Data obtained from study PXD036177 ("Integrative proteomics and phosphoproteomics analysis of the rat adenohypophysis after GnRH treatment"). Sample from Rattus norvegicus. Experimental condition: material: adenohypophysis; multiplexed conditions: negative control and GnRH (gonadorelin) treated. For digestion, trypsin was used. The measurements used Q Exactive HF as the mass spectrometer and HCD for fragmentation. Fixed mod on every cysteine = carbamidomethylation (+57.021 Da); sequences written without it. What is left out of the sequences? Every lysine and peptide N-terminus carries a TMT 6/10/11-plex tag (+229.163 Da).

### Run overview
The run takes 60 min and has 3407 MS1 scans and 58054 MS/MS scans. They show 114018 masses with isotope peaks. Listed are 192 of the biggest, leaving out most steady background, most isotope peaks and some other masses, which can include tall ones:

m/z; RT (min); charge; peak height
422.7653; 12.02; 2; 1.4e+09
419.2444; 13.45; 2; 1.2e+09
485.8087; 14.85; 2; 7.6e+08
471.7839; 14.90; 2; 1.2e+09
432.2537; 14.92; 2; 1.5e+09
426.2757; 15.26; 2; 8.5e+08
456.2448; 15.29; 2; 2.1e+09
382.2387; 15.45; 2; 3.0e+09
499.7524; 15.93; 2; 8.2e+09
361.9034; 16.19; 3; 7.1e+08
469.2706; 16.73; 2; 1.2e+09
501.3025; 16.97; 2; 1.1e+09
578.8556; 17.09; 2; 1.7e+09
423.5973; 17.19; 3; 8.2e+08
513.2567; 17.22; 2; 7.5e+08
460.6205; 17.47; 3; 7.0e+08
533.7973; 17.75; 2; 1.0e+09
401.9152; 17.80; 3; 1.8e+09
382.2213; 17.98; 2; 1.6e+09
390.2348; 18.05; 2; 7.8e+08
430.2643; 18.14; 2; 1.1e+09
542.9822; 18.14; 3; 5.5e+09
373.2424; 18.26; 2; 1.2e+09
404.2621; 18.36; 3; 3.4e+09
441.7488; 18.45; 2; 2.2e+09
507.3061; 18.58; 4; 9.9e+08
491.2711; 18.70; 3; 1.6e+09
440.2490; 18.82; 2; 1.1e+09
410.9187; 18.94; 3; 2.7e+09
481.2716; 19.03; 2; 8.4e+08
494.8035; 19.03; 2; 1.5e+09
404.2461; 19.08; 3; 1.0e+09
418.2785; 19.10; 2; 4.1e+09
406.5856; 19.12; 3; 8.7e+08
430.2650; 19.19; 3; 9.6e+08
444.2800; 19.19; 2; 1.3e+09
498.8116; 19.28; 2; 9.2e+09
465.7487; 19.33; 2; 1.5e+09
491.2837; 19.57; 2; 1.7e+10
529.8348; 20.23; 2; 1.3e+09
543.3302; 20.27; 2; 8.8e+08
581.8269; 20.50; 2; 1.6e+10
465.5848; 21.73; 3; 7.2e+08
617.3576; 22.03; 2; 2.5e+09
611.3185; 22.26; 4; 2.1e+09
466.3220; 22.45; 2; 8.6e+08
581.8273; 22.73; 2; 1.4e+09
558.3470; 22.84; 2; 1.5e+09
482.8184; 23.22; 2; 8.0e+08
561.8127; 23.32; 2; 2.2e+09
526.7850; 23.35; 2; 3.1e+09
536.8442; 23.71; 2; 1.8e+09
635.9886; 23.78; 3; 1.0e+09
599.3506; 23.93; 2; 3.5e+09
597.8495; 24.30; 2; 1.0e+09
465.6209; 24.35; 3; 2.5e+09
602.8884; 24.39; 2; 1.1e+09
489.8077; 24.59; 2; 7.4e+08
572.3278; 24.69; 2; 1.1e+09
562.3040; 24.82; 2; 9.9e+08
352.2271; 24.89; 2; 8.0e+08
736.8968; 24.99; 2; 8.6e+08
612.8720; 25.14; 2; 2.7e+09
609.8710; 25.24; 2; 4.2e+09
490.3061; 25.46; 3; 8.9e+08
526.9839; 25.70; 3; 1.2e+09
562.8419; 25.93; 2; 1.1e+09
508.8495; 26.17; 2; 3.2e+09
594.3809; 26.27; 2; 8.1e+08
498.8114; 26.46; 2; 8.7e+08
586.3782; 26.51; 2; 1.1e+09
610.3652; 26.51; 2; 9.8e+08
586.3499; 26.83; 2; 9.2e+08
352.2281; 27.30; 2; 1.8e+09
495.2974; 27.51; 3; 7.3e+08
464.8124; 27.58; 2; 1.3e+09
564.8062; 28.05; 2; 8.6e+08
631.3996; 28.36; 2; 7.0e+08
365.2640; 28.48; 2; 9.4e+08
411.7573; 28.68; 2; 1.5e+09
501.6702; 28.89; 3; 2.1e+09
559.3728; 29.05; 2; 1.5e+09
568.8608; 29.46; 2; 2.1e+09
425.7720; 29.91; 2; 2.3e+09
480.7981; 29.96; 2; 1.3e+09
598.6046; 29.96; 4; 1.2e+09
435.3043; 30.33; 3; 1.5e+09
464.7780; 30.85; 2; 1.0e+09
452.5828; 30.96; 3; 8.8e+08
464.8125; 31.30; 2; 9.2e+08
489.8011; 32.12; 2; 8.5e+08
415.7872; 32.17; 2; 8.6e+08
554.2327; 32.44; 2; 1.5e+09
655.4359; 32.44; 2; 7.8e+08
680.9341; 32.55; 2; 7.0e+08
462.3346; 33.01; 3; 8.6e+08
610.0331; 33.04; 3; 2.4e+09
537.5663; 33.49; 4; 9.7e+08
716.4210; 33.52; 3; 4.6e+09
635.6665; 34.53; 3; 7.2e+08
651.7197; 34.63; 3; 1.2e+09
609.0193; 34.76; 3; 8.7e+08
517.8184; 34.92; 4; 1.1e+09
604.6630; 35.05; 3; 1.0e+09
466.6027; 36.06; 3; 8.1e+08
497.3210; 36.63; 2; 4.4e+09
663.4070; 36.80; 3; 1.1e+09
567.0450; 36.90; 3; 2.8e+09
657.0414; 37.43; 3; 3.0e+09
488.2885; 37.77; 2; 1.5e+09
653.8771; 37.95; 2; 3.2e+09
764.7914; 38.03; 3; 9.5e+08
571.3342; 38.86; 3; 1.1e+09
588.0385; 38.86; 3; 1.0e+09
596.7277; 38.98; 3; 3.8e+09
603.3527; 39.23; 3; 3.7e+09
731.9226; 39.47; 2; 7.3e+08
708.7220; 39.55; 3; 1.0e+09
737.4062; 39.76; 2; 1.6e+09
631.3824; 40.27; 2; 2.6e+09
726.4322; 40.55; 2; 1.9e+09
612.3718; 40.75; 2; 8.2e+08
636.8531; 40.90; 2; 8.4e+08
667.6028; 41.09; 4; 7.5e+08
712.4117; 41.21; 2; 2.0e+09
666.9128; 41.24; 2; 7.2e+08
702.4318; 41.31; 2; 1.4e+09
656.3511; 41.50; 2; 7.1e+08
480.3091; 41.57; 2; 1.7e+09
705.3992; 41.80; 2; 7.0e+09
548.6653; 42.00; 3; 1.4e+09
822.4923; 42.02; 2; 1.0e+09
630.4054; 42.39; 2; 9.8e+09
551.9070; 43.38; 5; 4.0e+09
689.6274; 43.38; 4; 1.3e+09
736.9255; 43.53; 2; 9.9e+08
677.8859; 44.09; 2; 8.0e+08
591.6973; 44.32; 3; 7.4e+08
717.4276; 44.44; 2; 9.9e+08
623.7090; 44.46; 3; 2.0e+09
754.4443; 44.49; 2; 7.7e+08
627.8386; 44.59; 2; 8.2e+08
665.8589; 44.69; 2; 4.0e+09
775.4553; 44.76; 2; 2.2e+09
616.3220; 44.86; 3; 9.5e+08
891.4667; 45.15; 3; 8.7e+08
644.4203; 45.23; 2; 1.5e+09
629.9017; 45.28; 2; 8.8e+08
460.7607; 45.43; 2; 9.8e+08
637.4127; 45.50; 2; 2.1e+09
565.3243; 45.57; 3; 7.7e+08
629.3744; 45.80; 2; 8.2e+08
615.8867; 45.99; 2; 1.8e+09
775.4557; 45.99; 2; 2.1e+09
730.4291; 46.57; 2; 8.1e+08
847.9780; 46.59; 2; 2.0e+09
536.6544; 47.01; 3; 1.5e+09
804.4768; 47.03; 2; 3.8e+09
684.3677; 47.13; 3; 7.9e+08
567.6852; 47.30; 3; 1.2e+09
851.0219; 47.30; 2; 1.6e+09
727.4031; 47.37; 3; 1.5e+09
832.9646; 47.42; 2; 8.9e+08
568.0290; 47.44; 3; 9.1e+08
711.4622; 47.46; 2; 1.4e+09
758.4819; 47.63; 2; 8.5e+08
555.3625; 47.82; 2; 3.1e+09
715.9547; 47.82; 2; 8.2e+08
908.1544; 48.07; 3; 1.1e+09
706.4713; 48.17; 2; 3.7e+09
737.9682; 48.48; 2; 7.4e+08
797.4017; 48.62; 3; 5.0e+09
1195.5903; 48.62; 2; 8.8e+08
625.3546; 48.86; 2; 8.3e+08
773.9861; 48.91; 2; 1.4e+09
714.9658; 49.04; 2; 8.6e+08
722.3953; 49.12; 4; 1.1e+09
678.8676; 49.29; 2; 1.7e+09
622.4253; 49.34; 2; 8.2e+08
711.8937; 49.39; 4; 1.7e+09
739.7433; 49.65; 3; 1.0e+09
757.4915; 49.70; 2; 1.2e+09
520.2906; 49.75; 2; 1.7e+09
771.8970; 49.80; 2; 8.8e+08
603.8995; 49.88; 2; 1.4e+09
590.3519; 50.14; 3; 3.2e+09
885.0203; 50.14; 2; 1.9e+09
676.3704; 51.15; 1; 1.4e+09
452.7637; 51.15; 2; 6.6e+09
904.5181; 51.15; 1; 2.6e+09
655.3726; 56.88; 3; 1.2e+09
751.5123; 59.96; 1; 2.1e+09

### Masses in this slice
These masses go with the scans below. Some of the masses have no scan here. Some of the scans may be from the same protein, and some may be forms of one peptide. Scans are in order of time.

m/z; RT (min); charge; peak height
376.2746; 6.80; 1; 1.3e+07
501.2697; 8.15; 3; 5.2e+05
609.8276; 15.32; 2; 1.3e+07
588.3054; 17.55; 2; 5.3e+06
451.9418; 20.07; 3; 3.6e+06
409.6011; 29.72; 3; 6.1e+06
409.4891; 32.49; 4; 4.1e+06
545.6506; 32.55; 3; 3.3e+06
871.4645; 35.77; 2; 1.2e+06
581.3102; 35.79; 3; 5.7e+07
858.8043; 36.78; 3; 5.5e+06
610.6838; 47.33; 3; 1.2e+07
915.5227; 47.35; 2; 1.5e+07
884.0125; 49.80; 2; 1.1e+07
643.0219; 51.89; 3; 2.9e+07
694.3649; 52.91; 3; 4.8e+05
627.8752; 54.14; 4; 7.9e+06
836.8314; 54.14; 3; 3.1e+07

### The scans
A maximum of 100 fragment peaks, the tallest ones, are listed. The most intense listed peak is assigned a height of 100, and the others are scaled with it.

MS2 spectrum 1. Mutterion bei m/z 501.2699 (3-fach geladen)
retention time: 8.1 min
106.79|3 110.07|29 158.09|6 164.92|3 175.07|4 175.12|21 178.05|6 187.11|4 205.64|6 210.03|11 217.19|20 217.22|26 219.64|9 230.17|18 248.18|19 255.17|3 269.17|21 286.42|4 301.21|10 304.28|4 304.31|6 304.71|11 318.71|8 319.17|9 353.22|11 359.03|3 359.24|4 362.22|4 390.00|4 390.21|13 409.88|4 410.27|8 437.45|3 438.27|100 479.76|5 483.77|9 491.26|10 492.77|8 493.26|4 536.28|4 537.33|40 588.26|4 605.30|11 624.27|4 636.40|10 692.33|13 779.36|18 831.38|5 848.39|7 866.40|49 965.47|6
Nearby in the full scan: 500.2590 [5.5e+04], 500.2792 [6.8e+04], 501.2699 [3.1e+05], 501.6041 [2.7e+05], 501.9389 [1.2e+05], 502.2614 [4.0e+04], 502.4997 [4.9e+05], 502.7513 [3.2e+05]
Interpreted peaks:
110.07	imm(H)
158.09	y1-NH3
175.07	internal SS
175.12	y1
187.11	internal VS
219.64	b2++
230.17	tag ion
269.17	b3++
301.21	b1
318.71	b4++
319.17	y3
353.22	b5-H2O++
362.22	b5++
390.21	y4
410.27	a2
438.27	b2
491.26	y5
537.33	b3
605.30	y6
636.40	b4
692.33	y7
779.36	y8
848.39	y9-H2O
866.40	y9
965.47	y10
Peptide call: AHVVSSSNTASGR
Match probability: 0.99
From: Serine protease HTRA3 (Htra3, D3ZA76)

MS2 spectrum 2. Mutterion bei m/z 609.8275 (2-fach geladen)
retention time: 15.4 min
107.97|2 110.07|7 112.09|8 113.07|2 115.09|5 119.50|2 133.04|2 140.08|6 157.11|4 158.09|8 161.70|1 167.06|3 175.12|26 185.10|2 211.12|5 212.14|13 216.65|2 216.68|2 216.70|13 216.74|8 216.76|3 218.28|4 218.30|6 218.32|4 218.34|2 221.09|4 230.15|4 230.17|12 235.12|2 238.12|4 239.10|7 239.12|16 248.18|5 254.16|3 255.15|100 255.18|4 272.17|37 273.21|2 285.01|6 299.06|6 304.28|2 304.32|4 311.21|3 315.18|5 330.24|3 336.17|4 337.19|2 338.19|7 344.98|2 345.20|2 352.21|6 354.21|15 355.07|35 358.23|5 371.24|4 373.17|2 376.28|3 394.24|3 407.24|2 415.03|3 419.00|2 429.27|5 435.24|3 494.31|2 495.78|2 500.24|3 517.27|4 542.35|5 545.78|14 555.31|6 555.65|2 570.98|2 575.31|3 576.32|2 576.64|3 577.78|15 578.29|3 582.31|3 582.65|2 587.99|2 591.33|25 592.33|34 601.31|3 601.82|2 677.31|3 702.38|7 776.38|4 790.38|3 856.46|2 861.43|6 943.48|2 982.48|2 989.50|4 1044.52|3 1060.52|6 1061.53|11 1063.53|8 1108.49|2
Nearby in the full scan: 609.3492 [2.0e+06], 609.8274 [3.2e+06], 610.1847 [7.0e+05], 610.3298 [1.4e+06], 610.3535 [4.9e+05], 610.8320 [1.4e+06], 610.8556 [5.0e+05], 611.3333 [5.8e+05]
Interpreted peaks:
112.09	imm(R-NH3)
133.04	imm(C(cam))
157.11	y1-H2O
158.09	y1-NH3
175.12	y1
230.17	tag ion
330.24	a1
358.23	b1
429.27	b2
500.24	y5-NH3
517.27	y5
542.35	b3
601.31	precursor-NH3++
677.31	y6
702.38	b4
790.38	y7
856.46	b6
861.43	y8
943.48	b7
Peptide call: QALCPGSTR
Match probability: 0.90
From: Rho guanine nucleotide exchange factor 2 (Arhgef2, Q5FVC2)

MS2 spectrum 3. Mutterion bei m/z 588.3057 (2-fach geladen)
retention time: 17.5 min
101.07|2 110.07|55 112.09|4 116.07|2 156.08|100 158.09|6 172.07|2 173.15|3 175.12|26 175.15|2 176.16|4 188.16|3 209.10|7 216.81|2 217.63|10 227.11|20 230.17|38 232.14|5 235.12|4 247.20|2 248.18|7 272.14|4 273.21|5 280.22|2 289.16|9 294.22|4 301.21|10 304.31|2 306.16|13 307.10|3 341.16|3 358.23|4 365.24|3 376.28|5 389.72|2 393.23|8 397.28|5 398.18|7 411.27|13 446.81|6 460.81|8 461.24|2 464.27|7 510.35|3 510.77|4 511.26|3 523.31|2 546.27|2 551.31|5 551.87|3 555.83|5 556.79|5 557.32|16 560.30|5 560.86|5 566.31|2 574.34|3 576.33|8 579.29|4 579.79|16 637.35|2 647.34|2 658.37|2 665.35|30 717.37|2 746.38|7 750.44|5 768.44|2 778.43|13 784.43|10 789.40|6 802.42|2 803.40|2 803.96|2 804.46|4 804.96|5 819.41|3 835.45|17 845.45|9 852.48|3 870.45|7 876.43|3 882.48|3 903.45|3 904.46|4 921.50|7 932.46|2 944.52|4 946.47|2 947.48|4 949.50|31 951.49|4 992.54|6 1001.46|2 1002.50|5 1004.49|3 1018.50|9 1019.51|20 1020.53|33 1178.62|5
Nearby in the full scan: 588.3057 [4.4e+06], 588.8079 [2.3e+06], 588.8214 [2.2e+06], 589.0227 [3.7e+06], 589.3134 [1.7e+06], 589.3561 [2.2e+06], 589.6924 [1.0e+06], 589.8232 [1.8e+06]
Interpreted peaks:
110.07	imm(H)
156.08	y1
172.07	internal GN
209.10	y2-H2O
227.11	y2
230.17	tag ion
273.21	a1
301.21	b1
341.16	y3
398.18	y4
464.27	b2
511.26	y5
523.31	a3
551.31	b3
579.29	precursor-H2O++
579.79	precursor-NH3++
637.35	a4
647.34	b4-H2O
665.35	b4
750.44	a5
778.43	b5
835.45	b6
921.50	a7
932.46	b7-NH3
949.50	b7
992.54	a8
1020.53	b8
Peptide call: AYSNLGNAH
Match probability: 0.99
From: G-protein-signaling modulator 1 (Gpsm1, Q9R080)

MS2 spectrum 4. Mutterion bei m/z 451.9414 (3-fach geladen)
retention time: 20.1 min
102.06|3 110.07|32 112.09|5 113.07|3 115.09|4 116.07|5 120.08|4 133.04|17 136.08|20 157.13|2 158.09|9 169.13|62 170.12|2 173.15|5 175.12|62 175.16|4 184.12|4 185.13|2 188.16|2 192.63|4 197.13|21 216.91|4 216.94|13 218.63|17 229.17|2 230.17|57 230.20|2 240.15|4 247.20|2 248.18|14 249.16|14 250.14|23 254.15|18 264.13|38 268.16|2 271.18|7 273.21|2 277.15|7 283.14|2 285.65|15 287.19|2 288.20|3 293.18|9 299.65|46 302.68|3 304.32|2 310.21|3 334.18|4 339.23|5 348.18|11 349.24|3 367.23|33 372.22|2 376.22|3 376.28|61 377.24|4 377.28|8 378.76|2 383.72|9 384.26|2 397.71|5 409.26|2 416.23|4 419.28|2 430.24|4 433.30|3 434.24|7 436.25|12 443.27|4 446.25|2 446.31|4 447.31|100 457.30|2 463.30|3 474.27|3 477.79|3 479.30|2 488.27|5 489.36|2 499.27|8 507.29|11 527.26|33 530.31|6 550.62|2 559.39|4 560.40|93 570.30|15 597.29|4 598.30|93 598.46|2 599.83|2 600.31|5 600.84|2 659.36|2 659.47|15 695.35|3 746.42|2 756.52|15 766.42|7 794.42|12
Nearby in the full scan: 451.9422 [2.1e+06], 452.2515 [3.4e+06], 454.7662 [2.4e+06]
Interpreted peaks:
110.07	imm(H)
133.04	imm(C(cam))
157.13	internal LA-CO
169.13	internal PV-CO
184.12	b1++
185.13	internal LA
197.13	internal PV
230.17	tag ion
264.13	b2++
268.16	internal APV
299.65	b3++
310.21	internal PVL
339.23	a1
348.18	b4++
367.23	b1
376.28	y1
378.76	y5++
397.71	b5++
447.31	y2
499.27	a2
527.26	b2
560.40	y3
570.30	a3
598.30	b3
659.47	y4
695.35	b4
756.52	y5
766.42	a5
794.42	b5
Peptide call: HCAPVLAK
Match probability: 0.99
From: Transcription initiation factor TFIID subunit 6 (Taf6, Q63801)

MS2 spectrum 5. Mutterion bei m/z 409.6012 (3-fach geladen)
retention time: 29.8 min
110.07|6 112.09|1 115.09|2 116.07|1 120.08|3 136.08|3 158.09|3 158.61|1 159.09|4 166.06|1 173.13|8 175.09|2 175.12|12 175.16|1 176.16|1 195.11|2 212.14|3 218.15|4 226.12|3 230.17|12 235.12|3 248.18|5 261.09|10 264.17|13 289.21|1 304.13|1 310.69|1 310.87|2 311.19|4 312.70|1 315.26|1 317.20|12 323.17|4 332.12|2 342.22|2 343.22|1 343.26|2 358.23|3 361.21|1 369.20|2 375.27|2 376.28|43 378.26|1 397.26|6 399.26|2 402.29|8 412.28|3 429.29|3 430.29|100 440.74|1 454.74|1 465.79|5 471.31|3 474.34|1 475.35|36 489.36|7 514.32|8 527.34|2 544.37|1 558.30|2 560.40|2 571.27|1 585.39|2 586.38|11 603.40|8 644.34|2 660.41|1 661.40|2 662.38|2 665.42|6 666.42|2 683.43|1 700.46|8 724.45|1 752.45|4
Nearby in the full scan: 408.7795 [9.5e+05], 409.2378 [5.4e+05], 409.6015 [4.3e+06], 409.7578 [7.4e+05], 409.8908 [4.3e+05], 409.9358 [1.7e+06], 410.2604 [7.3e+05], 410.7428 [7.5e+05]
Interpreted peaks:
195.11	internal PP
230.17	tag ion
264.17	y3-NH3++
312.70	y4-NH3++
315.26	a1
343.26	b1
376.28	y1
430.29	y2-NH3
527.34	y3-NH3
586.38	b4
665.42	b5-H2O
683.43	b5
Peptide call: IGVSPPAK
Match probability: 0.30
From: Serine protease 23 (Prss23, Q6AY61), if the peptide is right

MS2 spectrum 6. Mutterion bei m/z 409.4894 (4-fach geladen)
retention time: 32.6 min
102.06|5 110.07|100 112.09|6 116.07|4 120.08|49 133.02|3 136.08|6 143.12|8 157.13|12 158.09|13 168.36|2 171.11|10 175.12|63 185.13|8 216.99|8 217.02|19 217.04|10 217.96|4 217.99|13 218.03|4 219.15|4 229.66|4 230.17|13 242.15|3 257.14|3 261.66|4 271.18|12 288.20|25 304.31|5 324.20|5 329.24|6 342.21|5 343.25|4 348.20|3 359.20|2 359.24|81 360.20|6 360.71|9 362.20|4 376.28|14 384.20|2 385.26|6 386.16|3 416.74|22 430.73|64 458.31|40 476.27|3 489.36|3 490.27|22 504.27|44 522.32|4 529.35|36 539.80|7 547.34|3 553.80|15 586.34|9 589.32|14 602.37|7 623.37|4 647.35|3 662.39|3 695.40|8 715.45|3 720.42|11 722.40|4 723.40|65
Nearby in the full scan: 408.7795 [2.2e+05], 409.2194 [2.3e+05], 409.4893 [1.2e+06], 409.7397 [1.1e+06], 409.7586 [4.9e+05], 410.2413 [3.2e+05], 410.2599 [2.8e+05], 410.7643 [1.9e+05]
Interpreted peaks:
110.07	imm(H)
112.09	imm(R-NH3)
120.08	imm(F)
143.12	internal VA-CO
157.13	internal AL-CO
158.09	y1-NH3
171.11	internal VA
175.12	y1
185.13	internal AL
229.66	y4++
230.17	tag ion
242.15	internal AVA
271.18	y2-NH3
288.20	y2
342.21	y3-NH3
343.25	b1
359.24	y3
362.20	b4++
384.20	internal HFV
430.73	b5++
458.31	y4
504.27	b6++
529.35	y5
553.80	b7++
586.34	b3
589.32	b8++
722.40	b11-NH3++
723.40	b4
Peptide call: IDQHHFVAVALR
Match probability: 0.99
From: L-aminoadipate-semialdehyde dehydrogenase-phosphopantetheinyl transferase (Aasdhppt, B2RYJ4)

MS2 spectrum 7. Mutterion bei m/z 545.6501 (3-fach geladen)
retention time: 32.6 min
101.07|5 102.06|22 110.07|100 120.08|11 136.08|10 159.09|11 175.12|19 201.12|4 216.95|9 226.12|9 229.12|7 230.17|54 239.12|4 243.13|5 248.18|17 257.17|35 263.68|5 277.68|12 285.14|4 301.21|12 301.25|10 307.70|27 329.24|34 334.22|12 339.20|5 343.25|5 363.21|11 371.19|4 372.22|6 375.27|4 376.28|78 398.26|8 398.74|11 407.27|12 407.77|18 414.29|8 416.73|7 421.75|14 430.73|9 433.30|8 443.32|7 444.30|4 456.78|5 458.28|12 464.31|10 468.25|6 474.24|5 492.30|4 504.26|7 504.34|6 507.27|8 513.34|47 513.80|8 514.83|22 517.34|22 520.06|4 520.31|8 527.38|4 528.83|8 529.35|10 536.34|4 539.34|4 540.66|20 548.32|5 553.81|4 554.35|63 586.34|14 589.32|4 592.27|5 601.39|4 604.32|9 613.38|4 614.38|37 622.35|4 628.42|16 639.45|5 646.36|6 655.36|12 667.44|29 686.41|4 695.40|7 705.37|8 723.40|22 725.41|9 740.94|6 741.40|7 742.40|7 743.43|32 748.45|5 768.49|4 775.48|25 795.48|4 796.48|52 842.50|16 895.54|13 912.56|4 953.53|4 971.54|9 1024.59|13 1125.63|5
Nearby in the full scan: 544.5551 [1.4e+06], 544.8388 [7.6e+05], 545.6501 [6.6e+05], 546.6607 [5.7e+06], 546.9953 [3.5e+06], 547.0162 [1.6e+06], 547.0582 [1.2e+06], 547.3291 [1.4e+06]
The same neutral mass as scan 6, in a different charge state and at about the same time. Shared peaks include that scan's b3, b4, b5++, b6++, b7++, b8++, y1 and y5.
Interpreted peaks:
101.07	imm(Q)
110.07	imm(H)
120.08	imm(F)
175.12	y1
230.17	tag ion
343.25	b1
430.73	b5++
456.78	y8++
458.28	b2
504.26	b6++
529.35	y5
553.81	b7++
586.34	b3
589.32	b8++
628.42	y6
695.40	a4
723.40	b4
775.48	y7
Peptide call: IDQHHFVAVALR
Match probability: 0.99
From: L-aminoadipate-semialdehyde dehydrogenase-phosphopantetheinyl transferase (Aasdhppt, B2RYJ4)

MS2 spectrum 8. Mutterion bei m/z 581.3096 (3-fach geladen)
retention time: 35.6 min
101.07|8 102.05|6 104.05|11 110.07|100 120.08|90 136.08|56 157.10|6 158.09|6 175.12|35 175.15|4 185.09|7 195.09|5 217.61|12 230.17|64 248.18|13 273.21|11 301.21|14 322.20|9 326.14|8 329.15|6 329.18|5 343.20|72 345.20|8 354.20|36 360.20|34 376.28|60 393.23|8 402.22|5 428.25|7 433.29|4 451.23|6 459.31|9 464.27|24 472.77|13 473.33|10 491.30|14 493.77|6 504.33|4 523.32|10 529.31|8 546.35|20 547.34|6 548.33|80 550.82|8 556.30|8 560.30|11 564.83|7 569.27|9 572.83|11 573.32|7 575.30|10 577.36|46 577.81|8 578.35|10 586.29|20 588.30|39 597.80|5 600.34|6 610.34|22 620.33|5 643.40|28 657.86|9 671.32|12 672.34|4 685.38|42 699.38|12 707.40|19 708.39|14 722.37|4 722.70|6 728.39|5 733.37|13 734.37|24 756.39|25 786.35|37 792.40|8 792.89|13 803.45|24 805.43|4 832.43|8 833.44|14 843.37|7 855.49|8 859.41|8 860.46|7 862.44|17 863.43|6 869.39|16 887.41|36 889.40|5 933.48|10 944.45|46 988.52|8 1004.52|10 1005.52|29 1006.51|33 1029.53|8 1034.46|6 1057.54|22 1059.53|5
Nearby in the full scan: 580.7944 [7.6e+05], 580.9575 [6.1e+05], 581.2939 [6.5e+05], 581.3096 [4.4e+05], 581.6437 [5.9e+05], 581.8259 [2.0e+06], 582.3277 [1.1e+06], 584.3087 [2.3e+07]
Interpreted peaks:
104.05	imm(M)
110.07	imm(H)
230.17	tag ion
343.20	y4++
345.20	b1
376.28	y1
402.22	b2
428.25	y6++
491.30	y2
493.77	y7++
548.33	y3
560.30	a3
575.30	precursor-H2O+++
577.81	y9++
588.30	b3
597.80	b9++
685.38	y4
728.39	a5
756.39	b5
855.49	y6
944.45	b7
1057.54	b8
Peptide call: DGWPAMGIHGDK
Match probability: 0.99
From: Probable ATP-dependent RNA helicase DDX5 (Ddx5, A0A8I6G4Y3)
Likely interfering peptide: AYIPEGQR/2 at m/z 581.83, with y1 175.12, y3 360.20, b2 464.27, b3 577.36, y5 586.29, y6 699.38, b5 803.45, y7 862.44

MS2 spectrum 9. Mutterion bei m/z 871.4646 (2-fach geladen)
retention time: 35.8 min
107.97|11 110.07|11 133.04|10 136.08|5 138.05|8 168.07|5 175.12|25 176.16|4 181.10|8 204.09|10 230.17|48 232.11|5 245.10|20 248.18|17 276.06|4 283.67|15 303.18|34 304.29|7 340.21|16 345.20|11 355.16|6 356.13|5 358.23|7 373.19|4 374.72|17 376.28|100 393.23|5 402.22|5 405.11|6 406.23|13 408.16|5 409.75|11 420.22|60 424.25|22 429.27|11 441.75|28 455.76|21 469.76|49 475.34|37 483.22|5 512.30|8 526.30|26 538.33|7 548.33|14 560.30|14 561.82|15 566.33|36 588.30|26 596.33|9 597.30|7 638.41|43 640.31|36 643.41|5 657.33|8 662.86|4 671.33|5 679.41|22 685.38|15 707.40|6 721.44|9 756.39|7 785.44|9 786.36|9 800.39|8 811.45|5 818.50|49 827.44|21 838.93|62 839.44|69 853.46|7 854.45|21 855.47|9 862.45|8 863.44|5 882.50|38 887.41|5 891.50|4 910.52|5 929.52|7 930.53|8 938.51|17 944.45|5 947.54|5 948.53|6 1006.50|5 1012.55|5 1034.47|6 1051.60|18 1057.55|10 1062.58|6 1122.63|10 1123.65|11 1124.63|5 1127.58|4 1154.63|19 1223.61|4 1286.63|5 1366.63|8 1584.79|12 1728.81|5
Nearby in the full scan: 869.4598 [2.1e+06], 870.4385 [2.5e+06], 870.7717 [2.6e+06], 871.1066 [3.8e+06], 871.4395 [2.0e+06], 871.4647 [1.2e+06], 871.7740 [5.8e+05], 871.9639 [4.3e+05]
The same neutral mass as scan 8, at another charge and at about the same time. Recurring here: scan 8's b3, b5, b7, b8, y1, y3, y4 and y6.
Interpreted peaks:
110.07	imm(H)
230.17	tag ion
345.20	b1
376.28	y1
402.22	b2
548.33	y3
560.30	a3
588.30	b3
685.38	y4
756.39	b5
855.47	y6
862.45	precursor-H2O++
887.41	b6
944.45	b7
1057.55	b8
1154.63	y9
1366.63	b11
Peptide call: DGWPAMGIHGDK
Match probability: 0.99
From: Probable ATP-dependent RNA helicase DDX5 (Ddx5, A0A8I6G4Y3)
Likely interfering peptide: QAHLCVLASNCDEPM(ox)YVK/3 at m/z 870.44, with b2 429.27, y2 475.34, b3 566.33, y3 638.41, b4 679.41, y4 785.44, b5 839.44, y5 882.50, b6 938.51, b7 1051.60, b8 1122.63

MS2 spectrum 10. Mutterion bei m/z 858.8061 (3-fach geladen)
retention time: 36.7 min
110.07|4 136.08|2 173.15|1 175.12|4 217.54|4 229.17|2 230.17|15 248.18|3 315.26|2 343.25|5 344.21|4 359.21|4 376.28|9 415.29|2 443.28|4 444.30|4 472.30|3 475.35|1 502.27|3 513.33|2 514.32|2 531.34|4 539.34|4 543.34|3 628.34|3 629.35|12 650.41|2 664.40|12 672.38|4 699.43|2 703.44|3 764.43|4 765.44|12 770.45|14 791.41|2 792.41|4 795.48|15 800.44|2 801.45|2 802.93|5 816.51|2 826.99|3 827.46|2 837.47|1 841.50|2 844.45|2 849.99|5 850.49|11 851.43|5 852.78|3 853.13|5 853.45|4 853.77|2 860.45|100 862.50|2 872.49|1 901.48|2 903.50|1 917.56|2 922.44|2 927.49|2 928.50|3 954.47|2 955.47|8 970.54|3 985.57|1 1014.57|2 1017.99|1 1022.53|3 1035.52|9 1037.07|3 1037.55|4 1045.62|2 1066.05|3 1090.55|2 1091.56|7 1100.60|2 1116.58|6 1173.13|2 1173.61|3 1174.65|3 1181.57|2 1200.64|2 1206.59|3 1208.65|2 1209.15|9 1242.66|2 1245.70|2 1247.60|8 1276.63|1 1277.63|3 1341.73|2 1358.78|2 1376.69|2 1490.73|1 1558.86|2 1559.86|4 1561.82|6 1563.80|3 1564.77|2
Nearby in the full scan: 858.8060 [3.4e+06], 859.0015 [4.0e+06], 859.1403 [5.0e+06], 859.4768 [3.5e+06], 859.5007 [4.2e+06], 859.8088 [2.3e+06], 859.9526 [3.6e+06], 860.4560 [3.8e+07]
Interpreted peaks:
136.08	imm(Y)
175.12	y1
230.17	tag ion
315.26	a1
343.25	b1
444.30	b2
502.27	y5
513.33	b3-H2O
531.34	b3
664.40	b9++
699.43	b5
770.45	b11++
802.93	y13++
826.99	b12++
841.50	b7
853.13	precursor-NH3+++
862.50	b13++
922.44	y9
970.54	b8
1022.53	y18++
1035.52	y10
1037.07	b16++
1066.05	y19++
1116.58	y20++
1200.64	b20++
1247.60	y12
Peptide call: LTSPAAAEKPDLAGYEAQGAR
Match probability: 0.99
From: G-protein-signaling modulator 1 (Gpsm1, Q9R080)

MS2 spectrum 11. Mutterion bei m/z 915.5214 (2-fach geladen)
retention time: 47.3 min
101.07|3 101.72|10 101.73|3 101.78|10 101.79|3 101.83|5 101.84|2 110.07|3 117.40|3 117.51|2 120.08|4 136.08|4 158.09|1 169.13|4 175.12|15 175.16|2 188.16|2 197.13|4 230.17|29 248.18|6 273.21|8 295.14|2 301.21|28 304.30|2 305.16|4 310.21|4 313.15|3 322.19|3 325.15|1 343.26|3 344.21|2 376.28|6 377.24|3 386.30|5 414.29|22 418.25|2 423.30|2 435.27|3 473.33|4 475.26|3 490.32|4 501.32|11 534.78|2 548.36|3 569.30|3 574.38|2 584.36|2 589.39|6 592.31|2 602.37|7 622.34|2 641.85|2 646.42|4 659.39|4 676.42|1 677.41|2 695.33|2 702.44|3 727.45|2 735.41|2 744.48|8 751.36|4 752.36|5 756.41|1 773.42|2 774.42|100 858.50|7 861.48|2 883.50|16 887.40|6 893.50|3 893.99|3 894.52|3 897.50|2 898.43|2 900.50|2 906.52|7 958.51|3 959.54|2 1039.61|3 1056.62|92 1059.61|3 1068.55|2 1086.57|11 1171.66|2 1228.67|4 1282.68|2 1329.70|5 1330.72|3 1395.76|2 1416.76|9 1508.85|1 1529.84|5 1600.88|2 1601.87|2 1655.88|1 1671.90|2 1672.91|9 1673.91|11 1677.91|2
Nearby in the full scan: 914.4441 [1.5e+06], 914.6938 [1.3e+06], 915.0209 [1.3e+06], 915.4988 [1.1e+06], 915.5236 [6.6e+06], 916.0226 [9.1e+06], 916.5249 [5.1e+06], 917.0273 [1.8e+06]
Interpreted peaks:
101.07	imm(Q)
120.08	imm(F)
158.09	y1-NH3
169.13	internal PV-CO
175.12	y1
197.13	internal PV
230.17	tag ion
273.21	a1
295.14	internal PSQ-H2O
301.21	b1
305.16	y2-NH3
310.21	internal PVL
313.15	internal PSQ
322.19	y2
386.30	a2
414.29	b2
418.25	y3-NH3
423.30	internal PVLL
435.27	y3
473.33	a3
501.32	b3
548.36	y4
574.38	a4
584.36	b4-H2O
602.37	b4
659.39	b5
727.45	y6-NH3
744.48	y6
756.41	b6-H2O
774.42	b6
906.52	precursor-H2O++
958.51	b8
1039.61	y9-NH3
1056.62	y9
1068.55	b9-H2O
1086.57	b9
1171.66	y10
1228.67	y11
1282.68	b11
1395.76	b12
1416.76	y13
1508.85	b13
1529.84	y14
Peptide call: ALSTGDPSQPVLLFR
Match probability: 0.99
From: Inosine triphosphate pyrophosphatase (Itpa, D3ZW55)

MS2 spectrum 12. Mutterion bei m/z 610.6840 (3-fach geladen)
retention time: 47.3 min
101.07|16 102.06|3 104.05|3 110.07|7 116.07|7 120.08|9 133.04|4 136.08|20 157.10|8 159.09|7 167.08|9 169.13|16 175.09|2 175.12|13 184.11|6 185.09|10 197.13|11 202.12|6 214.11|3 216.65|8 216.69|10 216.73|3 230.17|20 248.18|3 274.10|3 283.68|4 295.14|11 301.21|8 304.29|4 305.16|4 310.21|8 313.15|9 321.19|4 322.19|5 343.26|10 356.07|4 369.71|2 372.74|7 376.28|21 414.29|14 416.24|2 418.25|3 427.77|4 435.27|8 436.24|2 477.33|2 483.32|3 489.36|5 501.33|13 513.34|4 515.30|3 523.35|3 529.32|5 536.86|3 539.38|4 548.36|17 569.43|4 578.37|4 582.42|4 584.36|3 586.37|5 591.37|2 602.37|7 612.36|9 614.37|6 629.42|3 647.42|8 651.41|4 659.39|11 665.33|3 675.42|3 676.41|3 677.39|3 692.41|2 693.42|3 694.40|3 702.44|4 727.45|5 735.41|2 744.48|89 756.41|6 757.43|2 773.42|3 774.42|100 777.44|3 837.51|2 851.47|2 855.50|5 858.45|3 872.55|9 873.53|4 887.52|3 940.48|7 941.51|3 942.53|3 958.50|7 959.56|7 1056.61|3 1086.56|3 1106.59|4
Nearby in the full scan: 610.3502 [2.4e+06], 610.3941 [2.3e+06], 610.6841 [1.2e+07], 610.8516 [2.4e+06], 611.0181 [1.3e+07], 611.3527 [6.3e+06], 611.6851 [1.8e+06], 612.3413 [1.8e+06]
Same neutral mass as scan 11, in a different charge state and at about the same time. The peaks in common include scan 11's b8, b9, y1, y2, y3, y4, y6 and y9.
Interpreted peaks:
101.07	imm(Q)
120.08	imm(F)
157.10	internal PS-CO
167.08	internal PS-H2O
169.13	internal PV-CO
175.12	y1
185.09	internal PS
197.13	internal PV
230.17	tag ion
274.10	internal TGD
295.14	internal PSQ-H2O
301.21	b1
305.16	y2-NH3
310.21	internal PVL
313.15	internal PSQ
322.19	y2
372.74	y6++
414.29	b2
418.25	y3-NH3
435.27	y3
483.32	b3-H2O
501.33	b3
548.36	y4
584.36	b4-H2O
602.37	b4
647.42	y5
659.39	b5
727.45	y6-NH3
744.48	y6
756.41	b6-H2O
774.42	b6
855.50	y7-NH3
872.55	y7
940.48	b8-H2O
942.53	y8-NH3
958.50	b8
959.56	y8
1056.61	y9
1086.56	b9
Peptide call: ALSTGDPSQPVLLFR
Match probability: 0.99
From: Inosine triphosphate pyrophosphatase (Itpa, D3ZW55)

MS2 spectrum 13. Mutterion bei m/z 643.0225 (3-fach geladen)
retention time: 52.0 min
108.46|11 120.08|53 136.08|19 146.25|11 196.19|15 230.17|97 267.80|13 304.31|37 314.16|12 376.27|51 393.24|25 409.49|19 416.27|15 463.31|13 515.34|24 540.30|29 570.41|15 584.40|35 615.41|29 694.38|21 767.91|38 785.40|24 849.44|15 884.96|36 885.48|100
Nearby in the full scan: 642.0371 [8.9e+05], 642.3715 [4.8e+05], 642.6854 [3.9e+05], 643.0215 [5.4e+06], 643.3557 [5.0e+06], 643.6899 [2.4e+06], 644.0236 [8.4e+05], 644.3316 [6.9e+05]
Interpreted peaks: none
Peptide call: unassigned

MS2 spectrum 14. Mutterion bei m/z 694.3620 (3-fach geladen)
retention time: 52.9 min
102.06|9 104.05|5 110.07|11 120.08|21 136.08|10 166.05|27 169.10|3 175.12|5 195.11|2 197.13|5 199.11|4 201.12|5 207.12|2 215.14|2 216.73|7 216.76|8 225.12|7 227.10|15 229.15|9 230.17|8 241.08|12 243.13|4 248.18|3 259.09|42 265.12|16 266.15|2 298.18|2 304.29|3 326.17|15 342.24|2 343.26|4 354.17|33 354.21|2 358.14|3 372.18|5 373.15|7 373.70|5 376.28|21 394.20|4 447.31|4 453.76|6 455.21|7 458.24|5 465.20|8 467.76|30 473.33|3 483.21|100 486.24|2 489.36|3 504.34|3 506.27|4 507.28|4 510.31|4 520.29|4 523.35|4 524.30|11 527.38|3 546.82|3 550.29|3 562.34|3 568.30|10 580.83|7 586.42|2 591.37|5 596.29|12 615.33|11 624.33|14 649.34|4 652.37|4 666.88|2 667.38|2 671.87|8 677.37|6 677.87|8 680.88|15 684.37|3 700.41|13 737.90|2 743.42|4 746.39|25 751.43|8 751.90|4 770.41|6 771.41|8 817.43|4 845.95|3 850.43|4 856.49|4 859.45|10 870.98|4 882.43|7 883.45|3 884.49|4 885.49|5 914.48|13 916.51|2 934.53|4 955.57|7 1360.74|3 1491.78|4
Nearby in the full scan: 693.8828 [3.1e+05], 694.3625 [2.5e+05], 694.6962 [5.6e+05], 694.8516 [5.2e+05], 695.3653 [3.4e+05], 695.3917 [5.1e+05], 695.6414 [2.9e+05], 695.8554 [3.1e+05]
Interpreted peaks:
102.06	imm(E)
104.05	imm(M)
120.08	imm(F)
166.05	y1
201.12	y2-CH4SO
230.17	tag ion
265.12	y2
326.17	internal PEV
358.14	internal MPE
394.20	b5++
507.28	b7++
615.33	b9-H2O++
624.33	b9++
671.87	b10-H2O++
680.88	b10++
746.39	b11++
859.45	b13++
883.45	b6-NH3
1360.74	b10
1491.78	b11
Peptide call: RGNDDLLFSIMPEVVM(ox)
Match probability: 0.99
From: Serine protease HTRA3 (Htra3, D3ZA76)
Likely interfering peptide: LGIDDLVHFDFM(ox)DPPAPETLMR/4 at m/z 694.35, with y1 175.12, y4 520.29, y5 649.34, b5 743.42, b6 856.49, y8 914.48, b7 955.57

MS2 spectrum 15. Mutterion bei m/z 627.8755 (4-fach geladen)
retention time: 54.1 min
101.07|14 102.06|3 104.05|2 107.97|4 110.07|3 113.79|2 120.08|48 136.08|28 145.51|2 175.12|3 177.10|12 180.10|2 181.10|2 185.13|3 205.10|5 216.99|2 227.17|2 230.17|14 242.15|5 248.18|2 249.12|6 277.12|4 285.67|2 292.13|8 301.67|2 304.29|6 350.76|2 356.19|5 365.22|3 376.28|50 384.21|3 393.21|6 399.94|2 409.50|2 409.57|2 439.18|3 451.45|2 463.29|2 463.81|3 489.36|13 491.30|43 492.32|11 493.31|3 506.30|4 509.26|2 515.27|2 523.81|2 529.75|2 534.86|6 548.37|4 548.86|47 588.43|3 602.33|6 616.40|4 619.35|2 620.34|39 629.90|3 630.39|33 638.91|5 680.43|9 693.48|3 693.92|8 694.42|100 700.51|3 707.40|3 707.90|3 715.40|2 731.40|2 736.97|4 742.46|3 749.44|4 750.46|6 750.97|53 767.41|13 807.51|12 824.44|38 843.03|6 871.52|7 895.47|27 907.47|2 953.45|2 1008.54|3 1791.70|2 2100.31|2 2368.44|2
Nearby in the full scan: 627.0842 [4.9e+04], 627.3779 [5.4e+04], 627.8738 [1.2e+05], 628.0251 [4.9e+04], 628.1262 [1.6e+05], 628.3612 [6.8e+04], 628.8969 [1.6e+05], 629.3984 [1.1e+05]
Interpreted peaks:
101.07	imm(Q)
102.06	imm(E)
120.08	imm(F)
136.08	imm(Y)
177.10	internal GF-CO
185.13	internal LA
205.10	internal GF
227.17	internal LL
230.17	tag ion
242.15	internal QL
249.12	internal FE-CO
277.12	internal FE
292.13	internal YQ
301.67	y3-H2O++
350.76	b2++
376.28	y1
384.21	y4++
463.81	b4++
491.30	y2
492.32	b5++
548.86	b6++
602.33	y3-H2O
620.34	y3
630.39	b7++
694.42	b8++
700.51	b2
742.46	b9-NH3++
750.97	b9++
767.41	y4
807.51	b10++
824.44	y5
843.03	b11++
871.52	b12++
895.47	y6
1008.54	y7
Peptide call: LKPEGLYQLLAGFEDK
Match probability: 0.99
From: Inosine triphosphate pyrophosphatase (Itpa, D3ZW55)

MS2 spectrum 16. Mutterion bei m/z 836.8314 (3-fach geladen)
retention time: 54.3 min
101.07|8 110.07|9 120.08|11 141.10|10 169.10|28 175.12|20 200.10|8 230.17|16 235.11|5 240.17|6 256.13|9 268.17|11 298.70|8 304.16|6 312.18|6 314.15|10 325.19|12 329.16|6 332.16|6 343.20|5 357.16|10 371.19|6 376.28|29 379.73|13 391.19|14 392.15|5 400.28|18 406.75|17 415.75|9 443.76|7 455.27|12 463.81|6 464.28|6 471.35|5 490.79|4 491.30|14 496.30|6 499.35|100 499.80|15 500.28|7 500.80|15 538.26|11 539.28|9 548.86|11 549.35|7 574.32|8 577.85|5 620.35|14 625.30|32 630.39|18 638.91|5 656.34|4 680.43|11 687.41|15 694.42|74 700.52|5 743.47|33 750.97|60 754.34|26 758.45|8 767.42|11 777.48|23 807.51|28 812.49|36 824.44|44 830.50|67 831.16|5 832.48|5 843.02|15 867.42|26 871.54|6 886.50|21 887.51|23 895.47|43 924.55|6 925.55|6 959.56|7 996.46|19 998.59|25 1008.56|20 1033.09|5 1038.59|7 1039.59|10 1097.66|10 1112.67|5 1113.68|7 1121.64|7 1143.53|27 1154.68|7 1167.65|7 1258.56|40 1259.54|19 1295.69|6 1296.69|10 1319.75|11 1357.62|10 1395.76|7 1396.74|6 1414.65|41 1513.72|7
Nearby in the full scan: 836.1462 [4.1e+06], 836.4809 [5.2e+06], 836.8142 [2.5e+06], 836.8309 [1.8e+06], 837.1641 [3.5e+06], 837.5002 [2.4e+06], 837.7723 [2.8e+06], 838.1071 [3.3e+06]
Same neutral mass as scan 15, at another charge and at about the same time. Shared peaks include that scan's b12++, y1, y2, y3, y4, y5, y6 and y7.
Interpreted peaks:
101.07	imm(Q)
120.08	imm(F)
230.17	tag ion
376.28	y1
392.15	internal FED
463.81	b4++
491.30	y2
548.86	b6++
620.35	y3
630.39	b7++
694.42	b8++
700.52	b2
750.97	b9++
767.42	y4
807.51	b10++
824.44	y5
831.16	precursor-NH3+++
843.02	b11++
871.54	b12++
895.47	y6
1008.56	y7
1121.64	y8
Peptide call: LKPEGLYQLLAGFEDK
Match probability: 0.99
From: Inosine triphosphate pyrophosphatase (Itpa, D3ZW55)
Likely interfering peptide: VAVPFSPAVGVDFELESFSER/3 at m/z 837.77, with y1 175.12, y2 304.16, y3 391.19, b2 400.28, b3 499.35, y4 538.26, y5 625.30, b5 743.47, y6 754.34, b6 830.50, y7 867.42, y8 996.46, b8 998.59, b9 1097.66, y9 1143.53, b10 1154.68, y10 1258.56, y11 1357.62, y12 1414.65, y13 1513.72

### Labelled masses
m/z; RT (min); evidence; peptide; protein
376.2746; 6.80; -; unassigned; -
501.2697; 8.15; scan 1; AHVVSSSNTASGR; Htra3
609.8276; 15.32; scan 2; QALCPGSTR; Arhgef2
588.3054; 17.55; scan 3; AYSNLGNAH; Gpsm1
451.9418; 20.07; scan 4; HCAPVLAK; Taf6
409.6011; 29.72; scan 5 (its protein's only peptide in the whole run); IGVSPPAK (only a guess); Prss23, if the peptide is right (rests on one peptide)
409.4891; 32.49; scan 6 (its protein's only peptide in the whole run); IDQHHFVAVALR; Aasdhppt (rests on one peptide)
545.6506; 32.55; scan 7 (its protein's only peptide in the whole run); IDQHHFVAVALR; Aasdhppt (rests on one peptide)
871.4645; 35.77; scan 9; DGWPAMGIHGDK; Ddx5
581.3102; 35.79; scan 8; DGWPAMGIHGDK; Ddx5
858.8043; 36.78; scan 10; LTSPAAAEKPDLAGYEAQGAR; Gpsm1
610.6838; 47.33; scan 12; ALSTGDPSQPVLLFR; Itpa
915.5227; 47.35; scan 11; ALSTGDPSQPVLLFR; Itpa
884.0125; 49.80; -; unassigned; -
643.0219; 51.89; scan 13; unassigned; -
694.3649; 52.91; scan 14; RGNDDLLFSIMPEVVM(ox); Htra3
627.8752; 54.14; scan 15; LKPEGLYQLLAGFEDK; Itpa
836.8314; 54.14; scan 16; LKPEGLYQLLAGFEDK; Itpa

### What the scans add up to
- Scans 1 and 14: 2 peptides of Serine protease HTRA3 (Htra3, D3ZA76). These scans cover residues 196-208 and 444-459 of its 459 residues.
- Scans 3 and 10: 2 peptides of G-protein-signaling modulator 1 (Gpsm1, Q9R080). These scans cover residues 248-256 and 382-402 of its 673 residues.
- Scans 11, 12, 15 and 16: 2 peptides of Inosine triphosphate pyrophosphatase (Itpa, D3ZW55). These scans cover residues 95-110 and 119-133 of its 198 residues.